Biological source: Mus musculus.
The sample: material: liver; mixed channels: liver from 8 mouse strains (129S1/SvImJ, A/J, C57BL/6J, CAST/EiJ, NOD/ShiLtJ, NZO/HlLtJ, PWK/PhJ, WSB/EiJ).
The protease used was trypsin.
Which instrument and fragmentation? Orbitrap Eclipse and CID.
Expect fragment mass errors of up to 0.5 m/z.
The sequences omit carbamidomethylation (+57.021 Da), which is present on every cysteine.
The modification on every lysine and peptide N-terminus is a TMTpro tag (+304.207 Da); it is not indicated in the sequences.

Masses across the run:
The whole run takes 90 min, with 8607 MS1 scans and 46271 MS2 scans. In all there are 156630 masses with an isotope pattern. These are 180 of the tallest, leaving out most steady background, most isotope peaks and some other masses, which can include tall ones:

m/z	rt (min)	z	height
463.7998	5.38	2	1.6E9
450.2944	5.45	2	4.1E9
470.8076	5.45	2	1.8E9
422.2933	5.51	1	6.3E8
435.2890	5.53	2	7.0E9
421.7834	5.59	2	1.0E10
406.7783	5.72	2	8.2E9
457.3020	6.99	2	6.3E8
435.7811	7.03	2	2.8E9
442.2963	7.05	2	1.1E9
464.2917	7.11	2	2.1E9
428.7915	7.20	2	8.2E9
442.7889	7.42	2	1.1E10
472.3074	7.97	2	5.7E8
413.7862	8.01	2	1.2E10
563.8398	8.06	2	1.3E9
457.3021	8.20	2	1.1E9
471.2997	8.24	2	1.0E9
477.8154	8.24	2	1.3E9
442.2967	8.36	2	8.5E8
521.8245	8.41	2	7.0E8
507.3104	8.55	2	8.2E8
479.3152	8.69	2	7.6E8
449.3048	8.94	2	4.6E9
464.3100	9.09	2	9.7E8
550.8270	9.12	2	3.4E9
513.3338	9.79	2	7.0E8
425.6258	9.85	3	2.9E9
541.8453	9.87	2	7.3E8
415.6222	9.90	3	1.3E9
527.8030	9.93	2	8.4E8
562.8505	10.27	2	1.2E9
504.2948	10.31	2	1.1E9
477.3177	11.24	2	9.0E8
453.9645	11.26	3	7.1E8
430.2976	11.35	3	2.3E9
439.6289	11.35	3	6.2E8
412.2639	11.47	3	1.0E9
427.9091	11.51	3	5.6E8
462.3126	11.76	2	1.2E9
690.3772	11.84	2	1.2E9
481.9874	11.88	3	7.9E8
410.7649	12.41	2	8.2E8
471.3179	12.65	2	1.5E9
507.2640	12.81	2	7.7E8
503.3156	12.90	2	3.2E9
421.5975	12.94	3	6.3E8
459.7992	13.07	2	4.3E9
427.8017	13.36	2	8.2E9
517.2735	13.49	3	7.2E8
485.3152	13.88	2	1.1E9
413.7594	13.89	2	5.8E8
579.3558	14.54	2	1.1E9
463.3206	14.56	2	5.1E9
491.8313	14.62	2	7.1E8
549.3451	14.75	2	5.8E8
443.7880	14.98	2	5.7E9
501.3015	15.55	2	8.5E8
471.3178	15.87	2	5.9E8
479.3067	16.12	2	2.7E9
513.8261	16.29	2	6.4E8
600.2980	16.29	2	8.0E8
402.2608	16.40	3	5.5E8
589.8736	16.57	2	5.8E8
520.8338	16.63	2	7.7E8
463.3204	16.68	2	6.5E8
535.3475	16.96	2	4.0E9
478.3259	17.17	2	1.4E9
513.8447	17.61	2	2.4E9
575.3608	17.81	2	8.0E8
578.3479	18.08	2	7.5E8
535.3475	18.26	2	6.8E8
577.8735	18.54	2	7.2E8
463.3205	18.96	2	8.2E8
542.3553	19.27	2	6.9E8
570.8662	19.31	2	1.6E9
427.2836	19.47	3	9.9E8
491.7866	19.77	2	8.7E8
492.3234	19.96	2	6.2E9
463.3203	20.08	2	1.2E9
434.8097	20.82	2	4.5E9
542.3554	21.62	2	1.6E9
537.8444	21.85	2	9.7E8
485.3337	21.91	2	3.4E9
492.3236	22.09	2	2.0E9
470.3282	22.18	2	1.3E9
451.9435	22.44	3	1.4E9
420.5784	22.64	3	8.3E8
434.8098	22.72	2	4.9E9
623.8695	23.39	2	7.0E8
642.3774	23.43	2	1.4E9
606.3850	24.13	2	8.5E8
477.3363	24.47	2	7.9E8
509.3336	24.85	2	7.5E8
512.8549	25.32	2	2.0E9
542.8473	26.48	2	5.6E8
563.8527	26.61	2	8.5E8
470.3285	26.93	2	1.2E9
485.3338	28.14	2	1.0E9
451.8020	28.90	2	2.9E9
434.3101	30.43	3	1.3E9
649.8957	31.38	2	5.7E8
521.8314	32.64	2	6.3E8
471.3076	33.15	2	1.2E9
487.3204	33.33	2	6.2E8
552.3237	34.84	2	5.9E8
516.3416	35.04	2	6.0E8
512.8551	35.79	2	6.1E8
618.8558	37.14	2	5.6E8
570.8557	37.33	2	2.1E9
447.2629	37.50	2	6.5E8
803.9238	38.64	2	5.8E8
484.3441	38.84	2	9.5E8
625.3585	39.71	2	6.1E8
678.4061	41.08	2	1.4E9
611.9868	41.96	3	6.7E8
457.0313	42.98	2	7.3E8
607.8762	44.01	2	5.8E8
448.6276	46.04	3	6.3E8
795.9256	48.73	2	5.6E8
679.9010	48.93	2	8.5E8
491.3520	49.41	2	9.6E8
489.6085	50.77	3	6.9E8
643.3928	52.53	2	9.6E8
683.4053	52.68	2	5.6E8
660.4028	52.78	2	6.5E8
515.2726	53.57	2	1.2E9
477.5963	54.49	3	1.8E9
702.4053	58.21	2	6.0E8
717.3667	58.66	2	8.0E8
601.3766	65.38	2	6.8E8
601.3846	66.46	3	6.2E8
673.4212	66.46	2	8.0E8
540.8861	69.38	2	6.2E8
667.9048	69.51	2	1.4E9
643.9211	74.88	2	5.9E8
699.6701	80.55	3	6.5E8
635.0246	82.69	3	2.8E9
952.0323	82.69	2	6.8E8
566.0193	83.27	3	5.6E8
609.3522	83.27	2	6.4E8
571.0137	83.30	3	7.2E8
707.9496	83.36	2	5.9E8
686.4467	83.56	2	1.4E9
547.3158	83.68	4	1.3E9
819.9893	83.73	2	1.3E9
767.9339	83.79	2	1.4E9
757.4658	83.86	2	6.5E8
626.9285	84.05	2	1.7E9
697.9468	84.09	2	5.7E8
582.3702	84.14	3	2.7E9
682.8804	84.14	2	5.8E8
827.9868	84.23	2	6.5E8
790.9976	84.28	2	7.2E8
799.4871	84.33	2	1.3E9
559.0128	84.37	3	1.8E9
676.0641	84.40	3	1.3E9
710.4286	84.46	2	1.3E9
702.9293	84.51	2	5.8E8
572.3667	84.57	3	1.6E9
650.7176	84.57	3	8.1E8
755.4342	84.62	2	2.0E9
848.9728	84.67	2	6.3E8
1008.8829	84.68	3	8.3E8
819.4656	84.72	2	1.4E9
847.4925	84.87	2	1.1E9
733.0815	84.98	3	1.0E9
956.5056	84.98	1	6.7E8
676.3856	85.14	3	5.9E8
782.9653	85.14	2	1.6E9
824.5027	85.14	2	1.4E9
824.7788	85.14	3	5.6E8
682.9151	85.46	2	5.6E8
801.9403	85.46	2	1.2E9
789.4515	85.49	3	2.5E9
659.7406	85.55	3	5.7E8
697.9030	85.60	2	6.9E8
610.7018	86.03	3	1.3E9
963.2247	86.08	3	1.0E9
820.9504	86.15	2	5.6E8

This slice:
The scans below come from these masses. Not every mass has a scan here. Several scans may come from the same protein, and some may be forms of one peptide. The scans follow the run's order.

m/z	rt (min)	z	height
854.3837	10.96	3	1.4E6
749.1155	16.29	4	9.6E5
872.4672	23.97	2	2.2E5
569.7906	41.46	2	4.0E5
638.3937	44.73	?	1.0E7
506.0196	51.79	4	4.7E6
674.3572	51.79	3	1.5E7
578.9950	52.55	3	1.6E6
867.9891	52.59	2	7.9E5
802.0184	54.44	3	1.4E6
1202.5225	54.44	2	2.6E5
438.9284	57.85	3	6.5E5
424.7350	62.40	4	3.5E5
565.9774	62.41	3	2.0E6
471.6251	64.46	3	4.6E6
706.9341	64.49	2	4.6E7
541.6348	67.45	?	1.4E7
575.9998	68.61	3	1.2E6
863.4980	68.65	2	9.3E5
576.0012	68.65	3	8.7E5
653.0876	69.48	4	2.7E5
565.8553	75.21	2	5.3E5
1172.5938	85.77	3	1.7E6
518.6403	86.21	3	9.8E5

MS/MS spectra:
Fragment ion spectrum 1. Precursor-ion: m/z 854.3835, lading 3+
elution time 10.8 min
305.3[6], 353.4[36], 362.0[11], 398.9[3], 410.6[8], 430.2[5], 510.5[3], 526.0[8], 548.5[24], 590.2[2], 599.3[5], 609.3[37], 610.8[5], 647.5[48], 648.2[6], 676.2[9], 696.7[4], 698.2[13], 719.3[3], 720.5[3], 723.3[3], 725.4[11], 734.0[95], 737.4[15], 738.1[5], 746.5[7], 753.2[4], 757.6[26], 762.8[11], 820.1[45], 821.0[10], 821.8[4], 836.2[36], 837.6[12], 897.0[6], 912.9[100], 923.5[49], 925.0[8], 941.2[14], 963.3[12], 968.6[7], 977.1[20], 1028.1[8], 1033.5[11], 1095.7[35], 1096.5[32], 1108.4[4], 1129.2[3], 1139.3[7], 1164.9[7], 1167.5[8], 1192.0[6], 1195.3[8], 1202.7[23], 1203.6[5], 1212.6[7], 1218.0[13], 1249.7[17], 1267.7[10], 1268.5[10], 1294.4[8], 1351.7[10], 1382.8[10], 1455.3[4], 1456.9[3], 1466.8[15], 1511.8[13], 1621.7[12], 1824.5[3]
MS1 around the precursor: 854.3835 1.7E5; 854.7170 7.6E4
Peptide call: ERDDDDEDGDGDADGATGK (99%)
Source protein: Methionine aminopeptidase 2 (Metap2, O08663)
Fragment matches: 305.3 is y(3) 2+; 353.4 is b(3) 2+; 410.6 is b(4) 2+; 526.0 is b(6) 2+; 548.5 is y(9) 2+; 609.3 is y(3); 647.5 is b(8) 2+; 676.2 is b(9) 2+; 719.3 is y(5)-H2O; 734.0 is b(10) 2+; 737.4 is y(5); 753.2 is b(11)-H2O 2+; 820.1 is b(12) 2+; 912.9 is b(14) 2+; 923.5 is y(7); 941.2 is b(15) 2+; 977.1 is b(16) 2+; 1033.5 is b(6)-NH3; 1095.7 is y(9); 1267.7 is y(11); 1268.5 is y(11) iso1; 1294.4 is b(8); 1351.7 is b(9); 1382.8 is y(12); 1511.8 is y(13); 1824.5 is b(14)

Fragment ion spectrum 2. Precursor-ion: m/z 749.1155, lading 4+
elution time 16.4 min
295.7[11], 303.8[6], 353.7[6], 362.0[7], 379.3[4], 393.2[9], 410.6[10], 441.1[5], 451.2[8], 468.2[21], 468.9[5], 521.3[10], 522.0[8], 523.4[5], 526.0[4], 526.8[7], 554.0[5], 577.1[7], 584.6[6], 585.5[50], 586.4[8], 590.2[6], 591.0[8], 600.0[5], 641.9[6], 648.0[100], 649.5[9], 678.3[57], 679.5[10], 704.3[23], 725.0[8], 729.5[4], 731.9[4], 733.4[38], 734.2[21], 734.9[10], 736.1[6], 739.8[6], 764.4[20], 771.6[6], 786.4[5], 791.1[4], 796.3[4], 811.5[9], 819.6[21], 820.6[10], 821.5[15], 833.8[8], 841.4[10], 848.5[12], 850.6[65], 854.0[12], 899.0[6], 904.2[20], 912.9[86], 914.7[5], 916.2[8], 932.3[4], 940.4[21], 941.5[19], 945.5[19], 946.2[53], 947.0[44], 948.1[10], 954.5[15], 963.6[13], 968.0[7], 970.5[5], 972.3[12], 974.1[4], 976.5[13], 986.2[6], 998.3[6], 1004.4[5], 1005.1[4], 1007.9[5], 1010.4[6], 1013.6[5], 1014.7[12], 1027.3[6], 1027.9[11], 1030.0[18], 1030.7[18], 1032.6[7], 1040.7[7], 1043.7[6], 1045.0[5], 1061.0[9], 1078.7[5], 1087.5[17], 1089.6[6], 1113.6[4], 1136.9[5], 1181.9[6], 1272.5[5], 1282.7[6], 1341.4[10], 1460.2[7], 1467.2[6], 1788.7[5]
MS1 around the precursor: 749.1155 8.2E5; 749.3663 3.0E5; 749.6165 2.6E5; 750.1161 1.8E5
Against scan 1, this peptide measures about 432.30 Da heavier. The peaks in common include scan 1's b(4) 2+, b(6) 2+ and b(14) 2+. Moved by the same mass, divided by the ion's charge: scan 1's y(3) 2+ to 521.3 (y(4) 2+ here), y(9) 2+ to 764.4 (y(10) 2+ here).
Peptide call: ERDDDDEDGDGDADGATGKK (99%)
Source protein: Methionine aminopeptidase 2 (Metap2, O08663)
Fragment matches: 295.7 is b(2) 2+; 410.6 is b(4) 2+; 451.2 is y(1); 468.2 is b(5) 2+; 521.3 is y(4) 2+; 526.0 is b(6) 2+; 585.5 is y(6) 2+; 648.0 is b(8) 2+; 678.3 is y(8) 2+; 733.4 is b(10) 2+; 764.4 is y(10) 2+; 841.4 is y(12)-H2O 2+; 850.6 is y(12) 2+; 904.2 is b(14)-H2O 2+ or b(14)-NH3 2+; 912.9 is b(14) 2+; 940.4 is y(3); 963.6 is y(14)-H2O 2+; 972.3 is y(14) 2+; 1030.0 is y(15) 2+; 1087.5 is y(16) 2+

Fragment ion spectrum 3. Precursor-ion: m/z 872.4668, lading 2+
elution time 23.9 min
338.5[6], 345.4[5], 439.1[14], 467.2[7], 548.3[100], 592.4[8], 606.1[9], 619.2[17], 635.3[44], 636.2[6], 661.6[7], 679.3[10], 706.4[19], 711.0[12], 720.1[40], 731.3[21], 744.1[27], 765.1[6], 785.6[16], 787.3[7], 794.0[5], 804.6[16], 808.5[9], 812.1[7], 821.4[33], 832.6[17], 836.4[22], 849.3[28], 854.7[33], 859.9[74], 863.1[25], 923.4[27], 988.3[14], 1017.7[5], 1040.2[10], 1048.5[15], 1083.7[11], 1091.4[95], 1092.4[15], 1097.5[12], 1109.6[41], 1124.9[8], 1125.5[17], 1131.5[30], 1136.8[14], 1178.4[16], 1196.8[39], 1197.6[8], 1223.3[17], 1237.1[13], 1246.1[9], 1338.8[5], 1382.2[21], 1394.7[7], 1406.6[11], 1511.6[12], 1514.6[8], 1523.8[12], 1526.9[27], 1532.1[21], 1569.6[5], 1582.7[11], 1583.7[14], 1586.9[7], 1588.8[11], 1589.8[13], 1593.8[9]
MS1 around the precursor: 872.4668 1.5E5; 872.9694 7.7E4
Peptide call: TDSAT(fo)DTTAPK (75%); TDS(fo)ATDTTAPK (10%)
Source protein: Fatty acid synthase (Fasn, P19096)
Fragment matches for the first candidate: 548.3 is y(2); 619.2 is y(3); 679.3 is b(4); 720.1 is y(4); 808.5 is b(5); 821.4 is y(5); 923.4 is b(6); 1048.5 is y(7)-NH3; 1125.5 is b(8); 1136.8 is y(8); 1178.4 is b(9)-H2O; 1338.8 is y(10)

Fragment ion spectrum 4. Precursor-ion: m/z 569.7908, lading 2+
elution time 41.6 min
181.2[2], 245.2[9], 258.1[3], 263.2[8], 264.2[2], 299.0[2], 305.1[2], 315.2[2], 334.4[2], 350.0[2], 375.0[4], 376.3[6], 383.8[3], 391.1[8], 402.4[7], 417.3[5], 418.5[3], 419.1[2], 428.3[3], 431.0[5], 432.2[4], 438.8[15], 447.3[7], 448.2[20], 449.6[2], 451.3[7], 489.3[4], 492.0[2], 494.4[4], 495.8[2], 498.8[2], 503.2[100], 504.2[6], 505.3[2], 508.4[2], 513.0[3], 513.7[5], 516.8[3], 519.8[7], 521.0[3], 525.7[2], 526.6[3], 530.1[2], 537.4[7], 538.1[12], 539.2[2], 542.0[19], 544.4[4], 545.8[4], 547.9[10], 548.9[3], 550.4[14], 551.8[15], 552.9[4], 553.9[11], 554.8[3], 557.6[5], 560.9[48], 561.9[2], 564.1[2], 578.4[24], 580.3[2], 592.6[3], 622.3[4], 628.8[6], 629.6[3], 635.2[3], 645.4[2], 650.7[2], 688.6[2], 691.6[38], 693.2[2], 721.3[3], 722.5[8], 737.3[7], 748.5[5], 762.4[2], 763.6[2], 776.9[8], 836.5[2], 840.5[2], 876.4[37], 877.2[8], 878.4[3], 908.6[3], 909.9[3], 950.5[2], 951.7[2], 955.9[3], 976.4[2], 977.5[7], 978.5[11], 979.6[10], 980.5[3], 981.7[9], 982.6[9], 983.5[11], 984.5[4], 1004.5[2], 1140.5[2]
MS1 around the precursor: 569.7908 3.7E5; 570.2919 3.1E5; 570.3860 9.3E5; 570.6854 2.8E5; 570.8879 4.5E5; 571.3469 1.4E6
Peptide call: AAMLGQED (99%)
Source protein: Fatty acid synthase (Fasn, P19096)
Fragment matches: 263.2 is y(2); 376.3 is b(1); 391.1 is y(3); 447.3 is b(2); 448.2 is y(4); 550.4 is a(3); 560.9 is p-H2O 2+; 578.4 is b(3); 691.6 is b(4); 748.5 is b(5); 876.4 is b(6)

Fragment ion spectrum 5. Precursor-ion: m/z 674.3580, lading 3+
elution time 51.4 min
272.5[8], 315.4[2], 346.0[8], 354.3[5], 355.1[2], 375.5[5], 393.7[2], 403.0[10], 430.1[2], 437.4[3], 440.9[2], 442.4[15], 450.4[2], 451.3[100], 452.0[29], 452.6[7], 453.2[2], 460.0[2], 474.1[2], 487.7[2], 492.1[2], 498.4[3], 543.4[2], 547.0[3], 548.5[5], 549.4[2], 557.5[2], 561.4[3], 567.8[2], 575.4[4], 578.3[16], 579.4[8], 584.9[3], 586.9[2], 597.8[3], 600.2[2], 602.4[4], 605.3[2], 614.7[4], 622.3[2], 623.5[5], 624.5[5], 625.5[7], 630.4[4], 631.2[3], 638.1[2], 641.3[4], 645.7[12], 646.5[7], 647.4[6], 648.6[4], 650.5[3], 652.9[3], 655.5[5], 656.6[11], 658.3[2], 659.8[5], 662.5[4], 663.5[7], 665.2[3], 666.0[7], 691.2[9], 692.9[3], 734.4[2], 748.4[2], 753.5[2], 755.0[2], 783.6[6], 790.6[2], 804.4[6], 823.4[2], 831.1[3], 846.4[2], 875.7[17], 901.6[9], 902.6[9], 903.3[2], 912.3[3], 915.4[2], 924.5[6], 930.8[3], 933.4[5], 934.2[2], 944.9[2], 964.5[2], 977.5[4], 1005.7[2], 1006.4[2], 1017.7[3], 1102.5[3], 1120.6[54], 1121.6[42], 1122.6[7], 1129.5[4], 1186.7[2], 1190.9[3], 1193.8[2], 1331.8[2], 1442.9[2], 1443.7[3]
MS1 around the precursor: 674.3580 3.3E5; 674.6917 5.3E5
Peptide call: AAMLGQEDPPQHGLPR (99%)
Source protein: Fatty acid synthase (Fasn, P19096)
Fragment matches: 403.0 is y(7) 2+; 442.4 is y(4); 451.3 is y(8) 2+; 578.3 is b(3); 666.0 is y(12) 2+; 790.6 is b(12) 2+; 804.4 is y(7); 875.7 is b(14) 2+; 901.6 is y(8); 1005.7 is b(7); 1120.6 is b(8); 1121.6 is b(8) iso1; 1442.9 is b(11); 1443.7 is y(13)

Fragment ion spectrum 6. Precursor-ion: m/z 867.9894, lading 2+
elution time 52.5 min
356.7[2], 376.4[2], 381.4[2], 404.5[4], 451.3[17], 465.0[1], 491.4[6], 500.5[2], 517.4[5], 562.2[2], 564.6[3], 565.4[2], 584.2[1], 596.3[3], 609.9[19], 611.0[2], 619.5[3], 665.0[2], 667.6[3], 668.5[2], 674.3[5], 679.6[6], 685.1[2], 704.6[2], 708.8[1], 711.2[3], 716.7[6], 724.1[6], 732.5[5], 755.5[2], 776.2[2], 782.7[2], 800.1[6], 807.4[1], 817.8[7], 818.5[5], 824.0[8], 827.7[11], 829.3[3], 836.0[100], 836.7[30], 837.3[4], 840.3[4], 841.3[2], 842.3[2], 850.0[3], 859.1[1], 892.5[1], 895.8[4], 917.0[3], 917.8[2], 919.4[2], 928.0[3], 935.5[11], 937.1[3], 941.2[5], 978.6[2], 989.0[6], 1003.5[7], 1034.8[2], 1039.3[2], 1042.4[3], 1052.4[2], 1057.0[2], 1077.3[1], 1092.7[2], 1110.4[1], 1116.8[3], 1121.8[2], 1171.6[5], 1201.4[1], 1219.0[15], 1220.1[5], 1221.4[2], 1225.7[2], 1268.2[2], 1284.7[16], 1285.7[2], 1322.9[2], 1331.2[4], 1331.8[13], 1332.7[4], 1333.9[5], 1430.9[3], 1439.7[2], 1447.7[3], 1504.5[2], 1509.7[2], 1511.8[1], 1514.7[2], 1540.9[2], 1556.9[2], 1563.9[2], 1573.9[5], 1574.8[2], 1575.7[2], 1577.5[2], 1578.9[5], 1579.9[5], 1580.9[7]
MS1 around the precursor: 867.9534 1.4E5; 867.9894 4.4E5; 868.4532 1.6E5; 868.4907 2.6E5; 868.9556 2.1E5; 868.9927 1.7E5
Peptide call: VSQLYM(ox)NQK (90%)
Source protein: Glycogen phosphorylase, liver form (Pygl, Q9ET01)
Fragment matches: 376.4 is a(1); 404.5 is b(1); 451.3 is y(1); 491.4 is b(2); 619.5 is b(3); 732.5 is b(4); 1003.5 is y(5); 1116.8 is y(6); 1284.7 is b(8); 1285.7 is b(8) iso1; 1331.8 is y(8); 1332.7 is y(8) iso1

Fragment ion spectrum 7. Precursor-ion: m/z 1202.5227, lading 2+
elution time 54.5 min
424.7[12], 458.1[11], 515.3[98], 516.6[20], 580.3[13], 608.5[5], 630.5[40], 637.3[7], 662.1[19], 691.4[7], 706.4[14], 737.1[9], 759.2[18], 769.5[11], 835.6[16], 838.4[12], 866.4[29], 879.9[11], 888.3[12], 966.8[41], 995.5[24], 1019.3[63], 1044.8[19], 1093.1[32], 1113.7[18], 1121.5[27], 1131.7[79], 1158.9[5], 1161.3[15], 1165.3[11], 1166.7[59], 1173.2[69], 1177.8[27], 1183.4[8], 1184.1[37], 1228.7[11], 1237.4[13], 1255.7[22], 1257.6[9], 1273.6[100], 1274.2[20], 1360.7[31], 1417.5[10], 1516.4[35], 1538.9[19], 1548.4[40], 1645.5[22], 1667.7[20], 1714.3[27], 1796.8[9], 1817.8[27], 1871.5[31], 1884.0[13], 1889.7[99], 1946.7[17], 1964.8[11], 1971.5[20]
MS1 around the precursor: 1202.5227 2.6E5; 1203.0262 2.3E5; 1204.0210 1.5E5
Peptide call: ESSEEEYDSGVEEDGWPR (99%)
Source protein: ATP-dependent clpX-like chaperone, mitochondrial (Clpx, Q9JHS4)
Fragment matches: 458.1 is y(3); 515.3 is y(4); 580.3 is a(3); 608.5 is b(3); 630.5 is y(5); 737.1 is b(4); 759.2 is y(6); 838.4 is a(5); 866.4 is b(5); 888.3 is y(7); 995.5 is b(6); 1131.7 is y(10); 1228.7 is y(11)-H2O; 1255.7 is b(8)-H2O; 1273.6 is b(8); 1360.7 is b(9); 1417.5 is b(10); 1516.4 is b(11); 1538.9 is y(13); 1645.5 is b(12); 1667.7 is y(14); 1796.8 is y(15); 1884.0 is y(16); 1889.7 is b(14); 1946.7 is b(15)

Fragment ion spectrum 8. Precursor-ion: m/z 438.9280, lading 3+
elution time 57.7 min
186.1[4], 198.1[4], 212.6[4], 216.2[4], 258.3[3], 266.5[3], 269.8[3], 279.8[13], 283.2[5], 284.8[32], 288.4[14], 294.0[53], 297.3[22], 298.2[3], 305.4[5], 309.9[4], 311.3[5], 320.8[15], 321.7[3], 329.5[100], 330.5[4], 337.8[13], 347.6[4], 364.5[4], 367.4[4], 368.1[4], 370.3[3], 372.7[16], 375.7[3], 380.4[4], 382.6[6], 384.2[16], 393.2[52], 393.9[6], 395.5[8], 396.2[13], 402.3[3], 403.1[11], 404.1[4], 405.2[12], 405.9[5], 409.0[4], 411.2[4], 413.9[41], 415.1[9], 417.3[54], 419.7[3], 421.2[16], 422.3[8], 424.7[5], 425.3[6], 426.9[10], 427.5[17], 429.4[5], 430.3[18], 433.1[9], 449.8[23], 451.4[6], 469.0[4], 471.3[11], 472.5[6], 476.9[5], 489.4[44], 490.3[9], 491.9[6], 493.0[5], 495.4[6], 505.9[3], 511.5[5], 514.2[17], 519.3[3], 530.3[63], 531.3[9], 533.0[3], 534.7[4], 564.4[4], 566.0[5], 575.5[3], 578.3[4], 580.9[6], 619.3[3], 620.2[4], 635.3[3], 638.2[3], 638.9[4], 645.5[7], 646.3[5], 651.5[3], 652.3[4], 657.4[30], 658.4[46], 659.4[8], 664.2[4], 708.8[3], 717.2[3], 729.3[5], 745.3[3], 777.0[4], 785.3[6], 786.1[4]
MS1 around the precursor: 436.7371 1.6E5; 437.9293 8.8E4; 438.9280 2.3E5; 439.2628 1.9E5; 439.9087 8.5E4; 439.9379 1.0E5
Peptide call: PSPAQLELR (99%)
Source protein: Pyridoxal kinase (Pdxk, Q8K183)
Fragment matches: 288.4 is y(2); 329.5 is b(4) 2+ or y(5) 2+; 384.2 is b(5)-H2O 2+; 393.2 is b(5) 2+; 402.3 is b(1); 413.9 is y(7) 2+; 417.3 is y(3); 433.1 is p-H2O 3+; 449.8 is b(6) 2+; 471.3 is b(2)-H2O; 489.4 is b(2); 490.3 is b(2) iso1; 514.2 is b(7) 2+; 530.3 is y(4); 531.3 is y(4) iso1; 657.4 is b(4); 658.4 is y(5); 659.4 is y(5) iso1

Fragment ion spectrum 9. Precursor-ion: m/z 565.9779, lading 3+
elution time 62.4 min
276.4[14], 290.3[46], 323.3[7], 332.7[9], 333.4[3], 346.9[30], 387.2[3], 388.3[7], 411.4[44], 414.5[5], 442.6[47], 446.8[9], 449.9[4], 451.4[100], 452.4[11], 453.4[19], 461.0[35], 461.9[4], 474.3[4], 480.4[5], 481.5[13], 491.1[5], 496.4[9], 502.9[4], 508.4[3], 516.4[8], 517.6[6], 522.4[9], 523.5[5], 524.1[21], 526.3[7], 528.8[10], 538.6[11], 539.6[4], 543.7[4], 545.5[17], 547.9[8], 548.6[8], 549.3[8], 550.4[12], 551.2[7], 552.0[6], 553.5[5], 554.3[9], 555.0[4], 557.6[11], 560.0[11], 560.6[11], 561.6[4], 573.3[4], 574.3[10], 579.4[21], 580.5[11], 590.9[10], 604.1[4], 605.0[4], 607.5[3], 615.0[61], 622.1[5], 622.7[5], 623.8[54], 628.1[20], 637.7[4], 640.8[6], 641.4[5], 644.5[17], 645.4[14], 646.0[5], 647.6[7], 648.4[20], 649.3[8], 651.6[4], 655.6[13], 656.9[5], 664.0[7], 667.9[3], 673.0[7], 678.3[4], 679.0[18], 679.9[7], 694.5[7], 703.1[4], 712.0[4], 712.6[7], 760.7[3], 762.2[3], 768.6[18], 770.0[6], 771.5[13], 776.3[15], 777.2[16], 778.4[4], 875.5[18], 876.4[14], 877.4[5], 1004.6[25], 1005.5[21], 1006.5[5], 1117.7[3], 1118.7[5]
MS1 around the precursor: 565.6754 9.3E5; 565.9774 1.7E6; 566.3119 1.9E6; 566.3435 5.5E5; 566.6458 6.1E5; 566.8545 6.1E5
Peptide call: HHLEVMEELVR (99%)
Source protein: Beta-glucuronidase (Gusb, P12265)
Fragment matches: 290.3 is b(2) 2+; 323.3 is y(5) 2+; 346.9 is b(3) 2+; 387.2 is y(3); 411.4 is b(4) 2+; 461.0 is b(5) 2+; 502.9 is y(8) 2+; 516.4 is y(4); 526.3 is b(6) 2+; 579.4 is b(2); 580.5 is b(2) iso1; 590.9 is b(7) 2+; 628.1 is y(10) 2+; 655.6 is b(8) 2+; 712.0 is b(9) 2+; 776.3 is y(6); 875.5 is y(7); 1004.6 is y(8); 1117.7 is y(9)

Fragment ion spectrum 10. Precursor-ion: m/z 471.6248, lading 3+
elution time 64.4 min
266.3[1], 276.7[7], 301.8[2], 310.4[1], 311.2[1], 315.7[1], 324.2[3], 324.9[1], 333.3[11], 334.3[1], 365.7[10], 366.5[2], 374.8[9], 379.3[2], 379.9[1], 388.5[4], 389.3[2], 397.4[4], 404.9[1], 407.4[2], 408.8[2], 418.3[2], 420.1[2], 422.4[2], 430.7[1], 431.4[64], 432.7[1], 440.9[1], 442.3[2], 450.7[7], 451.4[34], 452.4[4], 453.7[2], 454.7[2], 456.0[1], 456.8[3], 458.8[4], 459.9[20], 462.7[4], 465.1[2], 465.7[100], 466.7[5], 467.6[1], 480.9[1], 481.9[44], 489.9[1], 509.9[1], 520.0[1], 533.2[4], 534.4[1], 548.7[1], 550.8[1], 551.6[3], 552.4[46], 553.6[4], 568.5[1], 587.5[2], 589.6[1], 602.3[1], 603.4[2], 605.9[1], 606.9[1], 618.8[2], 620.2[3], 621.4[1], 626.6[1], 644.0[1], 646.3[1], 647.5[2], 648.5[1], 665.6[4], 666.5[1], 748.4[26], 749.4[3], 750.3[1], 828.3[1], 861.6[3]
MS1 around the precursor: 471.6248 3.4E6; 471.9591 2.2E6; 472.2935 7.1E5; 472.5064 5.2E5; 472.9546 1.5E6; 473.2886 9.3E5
Peptide call: DLSQLTK (98%)
Source protein: Glycogen phosphorylase, liver form (Pygl, Q9ET01) (or a close relative)
Fragment matches: 276.7 is y(2) 2+; 333.3 is y(3) 2+; 365.7 is b(4)-H2O 2+; 374.8 is b(4) 2+; 397.4 is y(4) 2+; 420.1 is b(1); 431.4 is b(5) 2+; 451.4 is y(1); 452.4 is y(1) iso1; 465.7 is p-H2O 3+; 481.9 is b(6) 2+; 533.2 is b(2); 534.4 is b(2) iso1; 552.4 is y(2); 553.6 is y(2) iso1; 620.2 is b(3); 621.4 is b(3) iso1; 665.6 is y(3); 666.5 is y(3) iso1; 748.4 is b(4); 749.4 is b(4) iso1; 861.6 is b(5)

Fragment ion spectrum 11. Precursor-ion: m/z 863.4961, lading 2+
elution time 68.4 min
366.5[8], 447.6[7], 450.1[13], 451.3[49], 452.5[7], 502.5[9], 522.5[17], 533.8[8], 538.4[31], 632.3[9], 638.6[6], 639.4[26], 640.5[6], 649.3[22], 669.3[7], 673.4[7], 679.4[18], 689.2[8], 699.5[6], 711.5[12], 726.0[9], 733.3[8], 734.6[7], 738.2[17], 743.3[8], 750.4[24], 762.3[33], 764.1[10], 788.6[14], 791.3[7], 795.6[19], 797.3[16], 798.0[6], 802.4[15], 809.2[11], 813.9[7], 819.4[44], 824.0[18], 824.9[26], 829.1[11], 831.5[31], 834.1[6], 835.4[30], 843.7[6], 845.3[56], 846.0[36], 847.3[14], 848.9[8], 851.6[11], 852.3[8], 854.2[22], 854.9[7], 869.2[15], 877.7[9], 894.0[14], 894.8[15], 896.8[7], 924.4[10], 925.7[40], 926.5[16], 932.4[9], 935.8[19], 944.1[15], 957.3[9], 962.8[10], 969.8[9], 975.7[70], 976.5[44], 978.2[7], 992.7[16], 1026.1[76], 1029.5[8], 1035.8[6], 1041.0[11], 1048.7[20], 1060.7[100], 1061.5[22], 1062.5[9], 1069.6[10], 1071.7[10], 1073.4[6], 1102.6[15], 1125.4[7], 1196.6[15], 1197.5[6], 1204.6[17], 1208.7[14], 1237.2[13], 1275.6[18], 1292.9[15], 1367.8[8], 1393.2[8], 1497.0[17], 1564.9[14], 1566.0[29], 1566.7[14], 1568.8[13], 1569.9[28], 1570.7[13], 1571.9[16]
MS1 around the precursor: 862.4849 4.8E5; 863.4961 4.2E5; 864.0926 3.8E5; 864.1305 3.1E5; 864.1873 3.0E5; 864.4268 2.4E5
Peptide call: ESGALVDEVAK (95%)
Source protein: Methionine aminopeptidase 2 (Metap2, O08663)
Fragment matches: 451.3 is y(1); 452.5 is y(1) iso1; 522.5 is y(2); 649.3 is b(4); 750.4 is y(4); 762.3 is b(5); 976.5 is b(7); 1204.6 is b(9); 1275.6 is b(10)

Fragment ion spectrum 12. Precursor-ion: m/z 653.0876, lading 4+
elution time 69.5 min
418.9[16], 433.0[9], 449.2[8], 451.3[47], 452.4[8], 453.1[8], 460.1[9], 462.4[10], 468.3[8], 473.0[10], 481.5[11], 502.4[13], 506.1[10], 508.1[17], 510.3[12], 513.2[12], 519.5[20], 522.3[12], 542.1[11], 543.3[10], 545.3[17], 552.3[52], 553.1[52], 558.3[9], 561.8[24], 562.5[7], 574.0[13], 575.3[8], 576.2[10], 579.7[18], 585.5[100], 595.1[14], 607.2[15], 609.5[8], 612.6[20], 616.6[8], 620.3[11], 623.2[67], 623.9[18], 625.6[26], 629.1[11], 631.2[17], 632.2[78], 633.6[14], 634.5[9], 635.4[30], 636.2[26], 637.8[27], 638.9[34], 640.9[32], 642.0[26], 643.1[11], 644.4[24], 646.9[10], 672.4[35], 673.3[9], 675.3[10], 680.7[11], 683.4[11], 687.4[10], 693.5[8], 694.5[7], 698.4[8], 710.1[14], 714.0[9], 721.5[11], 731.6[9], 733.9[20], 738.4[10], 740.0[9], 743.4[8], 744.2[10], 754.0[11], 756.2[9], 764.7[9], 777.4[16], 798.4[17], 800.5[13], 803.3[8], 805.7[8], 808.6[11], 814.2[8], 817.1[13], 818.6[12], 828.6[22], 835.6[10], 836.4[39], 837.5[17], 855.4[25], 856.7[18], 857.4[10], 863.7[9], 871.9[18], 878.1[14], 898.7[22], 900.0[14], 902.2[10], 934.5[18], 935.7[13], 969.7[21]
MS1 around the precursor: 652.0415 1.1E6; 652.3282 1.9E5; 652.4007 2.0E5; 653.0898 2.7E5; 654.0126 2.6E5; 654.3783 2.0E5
Peptide call: SGYQQAASEHGLVVIAPDTSPR with a sodium ion in place of a proton (+21.982 Da); the site is not settled (40%)
Source protein: S-formylglutathione hydrolase (Esd, Q9R0P3), if the peptide is right
Fragment matches: 672.4 is y(6); 673.3 is y(6) iso1; 743.4 is y(7); 836.4 is y(16) 2+; 856.7 is y(8); 969.7 is b(16) 2+

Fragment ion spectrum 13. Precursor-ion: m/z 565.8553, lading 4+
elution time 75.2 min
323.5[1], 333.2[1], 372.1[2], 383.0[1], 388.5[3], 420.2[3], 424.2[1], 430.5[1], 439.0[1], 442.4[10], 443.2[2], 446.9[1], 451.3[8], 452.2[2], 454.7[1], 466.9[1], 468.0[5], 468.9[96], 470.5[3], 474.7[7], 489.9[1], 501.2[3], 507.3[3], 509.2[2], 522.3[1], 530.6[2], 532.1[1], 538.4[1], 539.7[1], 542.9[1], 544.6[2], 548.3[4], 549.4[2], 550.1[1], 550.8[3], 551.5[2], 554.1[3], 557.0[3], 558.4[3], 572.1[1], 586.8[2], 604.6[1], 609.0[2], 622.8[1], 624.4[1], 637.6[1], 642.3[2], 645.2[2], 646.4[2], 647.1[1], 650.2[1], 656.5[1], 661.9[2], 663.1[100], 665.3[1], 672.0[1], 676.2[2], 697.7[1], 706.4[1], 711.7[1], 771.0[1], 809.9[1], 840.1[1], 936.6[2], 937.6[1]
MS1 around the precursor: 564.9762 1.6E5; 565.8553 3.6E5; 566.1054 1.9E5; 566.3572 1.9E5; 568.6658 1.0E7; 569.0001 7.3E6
Peptide call: LAFQQKPPPPPK (80%)
Source protein: ATP-dependent clpX-like chaperone, mitochondrial (Clpx, Q9JHS4), if the peptide is right
Fragment matches: 420.2 is y(5) 2+; 442.4 is b(6) 3+; 451.3 is y(1); 452.2 is y(1) iso1; 468.9 is y(6) 2+; 548.3 is y(2); 549.4 is y(2) iso1; 663.1 is b(6) 2+

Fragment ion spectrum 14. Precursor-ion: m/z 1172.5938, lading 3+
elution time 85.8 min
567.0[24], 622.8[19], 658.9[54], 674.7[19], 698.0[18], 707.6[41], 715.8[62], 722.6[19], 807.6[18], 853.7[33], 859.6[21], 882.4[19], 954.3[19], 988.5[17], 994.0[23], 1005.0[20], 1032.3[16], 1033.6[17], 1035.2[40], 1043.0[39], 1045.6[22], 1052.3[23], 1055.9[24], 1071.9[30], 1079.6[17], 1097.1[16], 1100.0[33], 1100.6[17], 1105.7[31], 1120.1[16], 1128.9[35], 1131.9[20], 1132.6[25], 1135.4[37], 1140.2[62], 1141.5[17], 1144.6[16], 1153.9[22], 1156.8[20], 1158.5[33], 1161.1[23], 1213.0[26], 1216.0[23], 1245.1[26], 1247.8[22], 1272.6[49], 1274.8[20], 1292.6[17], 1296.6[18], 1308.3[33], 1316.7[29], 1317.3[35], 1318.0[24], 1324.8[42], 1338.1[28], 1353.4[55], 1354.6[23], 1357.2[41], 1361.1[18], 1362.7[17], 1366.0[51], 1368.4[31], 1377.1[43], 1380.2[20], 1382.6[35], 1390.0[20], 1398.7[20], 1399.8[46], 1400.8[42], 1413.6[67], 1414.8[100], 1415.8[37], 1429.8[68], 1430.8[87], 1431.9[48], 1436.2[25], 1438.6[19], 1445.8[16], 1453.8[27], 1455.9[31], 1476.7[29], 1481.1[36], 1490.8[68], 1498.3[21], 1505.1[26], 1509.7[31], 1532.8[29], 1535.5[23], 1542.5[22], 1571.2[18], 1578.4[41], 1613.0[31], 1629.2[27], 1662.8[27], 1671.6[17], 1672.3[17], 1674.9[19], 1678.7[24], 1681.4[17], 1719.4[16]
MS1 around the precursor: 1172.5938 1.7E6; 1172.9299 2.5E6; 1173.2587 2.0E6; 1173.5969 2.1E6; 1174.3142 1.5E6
Peptide call: unknown

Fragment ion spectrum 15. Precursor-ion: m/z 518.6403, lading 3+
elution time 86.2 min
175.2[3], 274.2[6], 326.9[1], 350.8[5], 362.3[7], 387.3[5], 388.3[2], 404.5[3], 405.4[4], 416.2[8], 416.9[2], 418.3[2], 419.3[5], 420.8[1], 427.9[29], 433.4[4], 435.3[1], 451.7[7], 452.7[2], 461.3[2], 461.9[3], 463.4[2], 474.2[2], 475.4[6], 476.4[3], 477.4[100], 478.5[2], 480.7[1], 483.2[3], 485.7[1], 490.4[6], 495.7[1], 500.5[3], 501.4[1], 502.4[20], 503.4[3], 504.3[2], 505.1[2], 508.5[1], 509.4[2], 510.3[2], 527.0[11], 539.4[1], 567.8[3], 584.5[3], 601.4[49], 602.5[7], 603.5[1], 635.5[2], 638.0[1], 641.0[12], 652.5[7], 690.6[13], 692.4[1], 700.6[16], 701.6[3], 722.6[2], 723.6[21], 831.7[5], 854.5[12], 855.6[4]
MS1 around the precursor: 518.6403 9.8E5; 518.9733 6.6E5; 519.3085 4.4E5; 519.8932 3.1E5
Peptide call: SFLAMVVDIVR (99%)
Source protein: Pyridoxal kinase (Pdxk, Q8K183)
Fragment matches: 175.2 is y(1); 274.2 is y(2); 350.8 is y(6) 2+; 387.3 is y(3); 388.3 is y(3) iso1; 416.2 is y(7) 2+; 427.9 is b(5) 2+; 451.7 is y(8) 2+; 477.4 is b(6) 2+; 502.4 is y(4); 503.4 is y(4) iso1; 527.0 is b(7) 2+; 601.4 is y(5); 602.5 is y(5) iso1; 641.0 is b(9) 2+; 652.5 is b(3); 690.6 is b(10) 2+; 700.6 is y(6); 701.6 is y(6) iso1; 723.6 is b(4); 854.5 is b(5); 855.6 is b(5) iso1

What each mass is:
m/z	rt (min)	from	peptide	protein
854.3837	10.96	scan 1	ERDDDDEDGDGDADGATGK	Metap2
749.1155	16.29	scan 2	ERDDDDEDGDGDADGATGKK	Metap2
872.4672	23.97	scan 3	TDSAT(fo)DTTAPK (site uncertain)	Fasn
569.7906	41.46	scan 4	AAMLGQED	Fasn
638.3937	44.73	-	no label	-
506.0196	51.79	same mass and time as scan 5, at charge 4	AAMLGQEDPPQHGLPR	Fasn
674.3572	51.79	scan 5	AAMLGQEDPPQHGLPR	Fasn
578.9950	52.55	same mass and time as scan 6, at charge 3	VSQLYM(ox)NQK	Pygl
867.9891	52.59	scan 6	VSQLYM(ox)NQK	Pygl
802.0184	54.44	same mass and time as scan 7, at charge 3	ESSEEEYDSGVEEDGWPR	Clpx
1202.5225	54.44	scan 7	ESSEEEYDSGVEEDGWPR	Clpx
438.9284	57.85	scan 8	PSPAQLELR	Pdxk
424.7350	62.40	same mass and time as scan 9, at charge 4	HHLEVMEELVR	Gusb
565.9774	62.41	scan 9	HHLEVMEELVR	Gusb
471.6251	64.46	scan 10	DLSQLTK	Pygl (or a close relative)
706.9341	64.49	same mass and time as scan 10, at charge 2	DLSQLTK	Pygl (or a close relative)
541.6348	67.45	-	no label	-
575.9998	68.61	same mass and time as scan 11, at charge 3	ESGALVDEVAK	Metap2
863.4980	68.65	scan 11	ESGALVDEVAK	Metap2
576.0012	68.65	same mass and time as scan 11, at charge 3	ESGALVDEVAK	Metap2
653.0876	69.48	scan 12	SGYQQAASEHGLVVIAPDTSPR plus a sodium ion in place of a proton (+21.982 Da), site not determined (only a guess)	Esd, if the peptide is right
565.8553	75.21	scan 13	LAFQQKPPPPPK (uncertain)	Clpx, if the peptide is right
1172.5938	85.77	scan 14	no label	-
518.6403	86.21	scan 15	SFLAMVVDIVR	Pdxk

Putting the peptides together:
- Scans 1, 2 and 11: 3 peptides of Methionine aminopeptidase 2 (Metap2, O08663). These scans cover residues 59-69 and 80-99 of its 478 residues.
- Scans 3, 4 and 5: 3 peptides of Fatty acid synthase (Fasn, P19096). These scans cover residues 1160-1175 and 2188-2198 of its 2504 residues.
- Scans 6 and 10: 2 peptides of Glycogen phosphorylase, liver form (Pygl, Q9ET01). These scans cover residues 515-521 and 788-796 of its 850 residues. 1 of the peptides could also come from a close relative.
- Scans 8 and 15: 2 peptides of Pyridoxal kinase (Pdxk, Q8K183). These scans cover residues 89-99 and 284-292 of its 312 residues.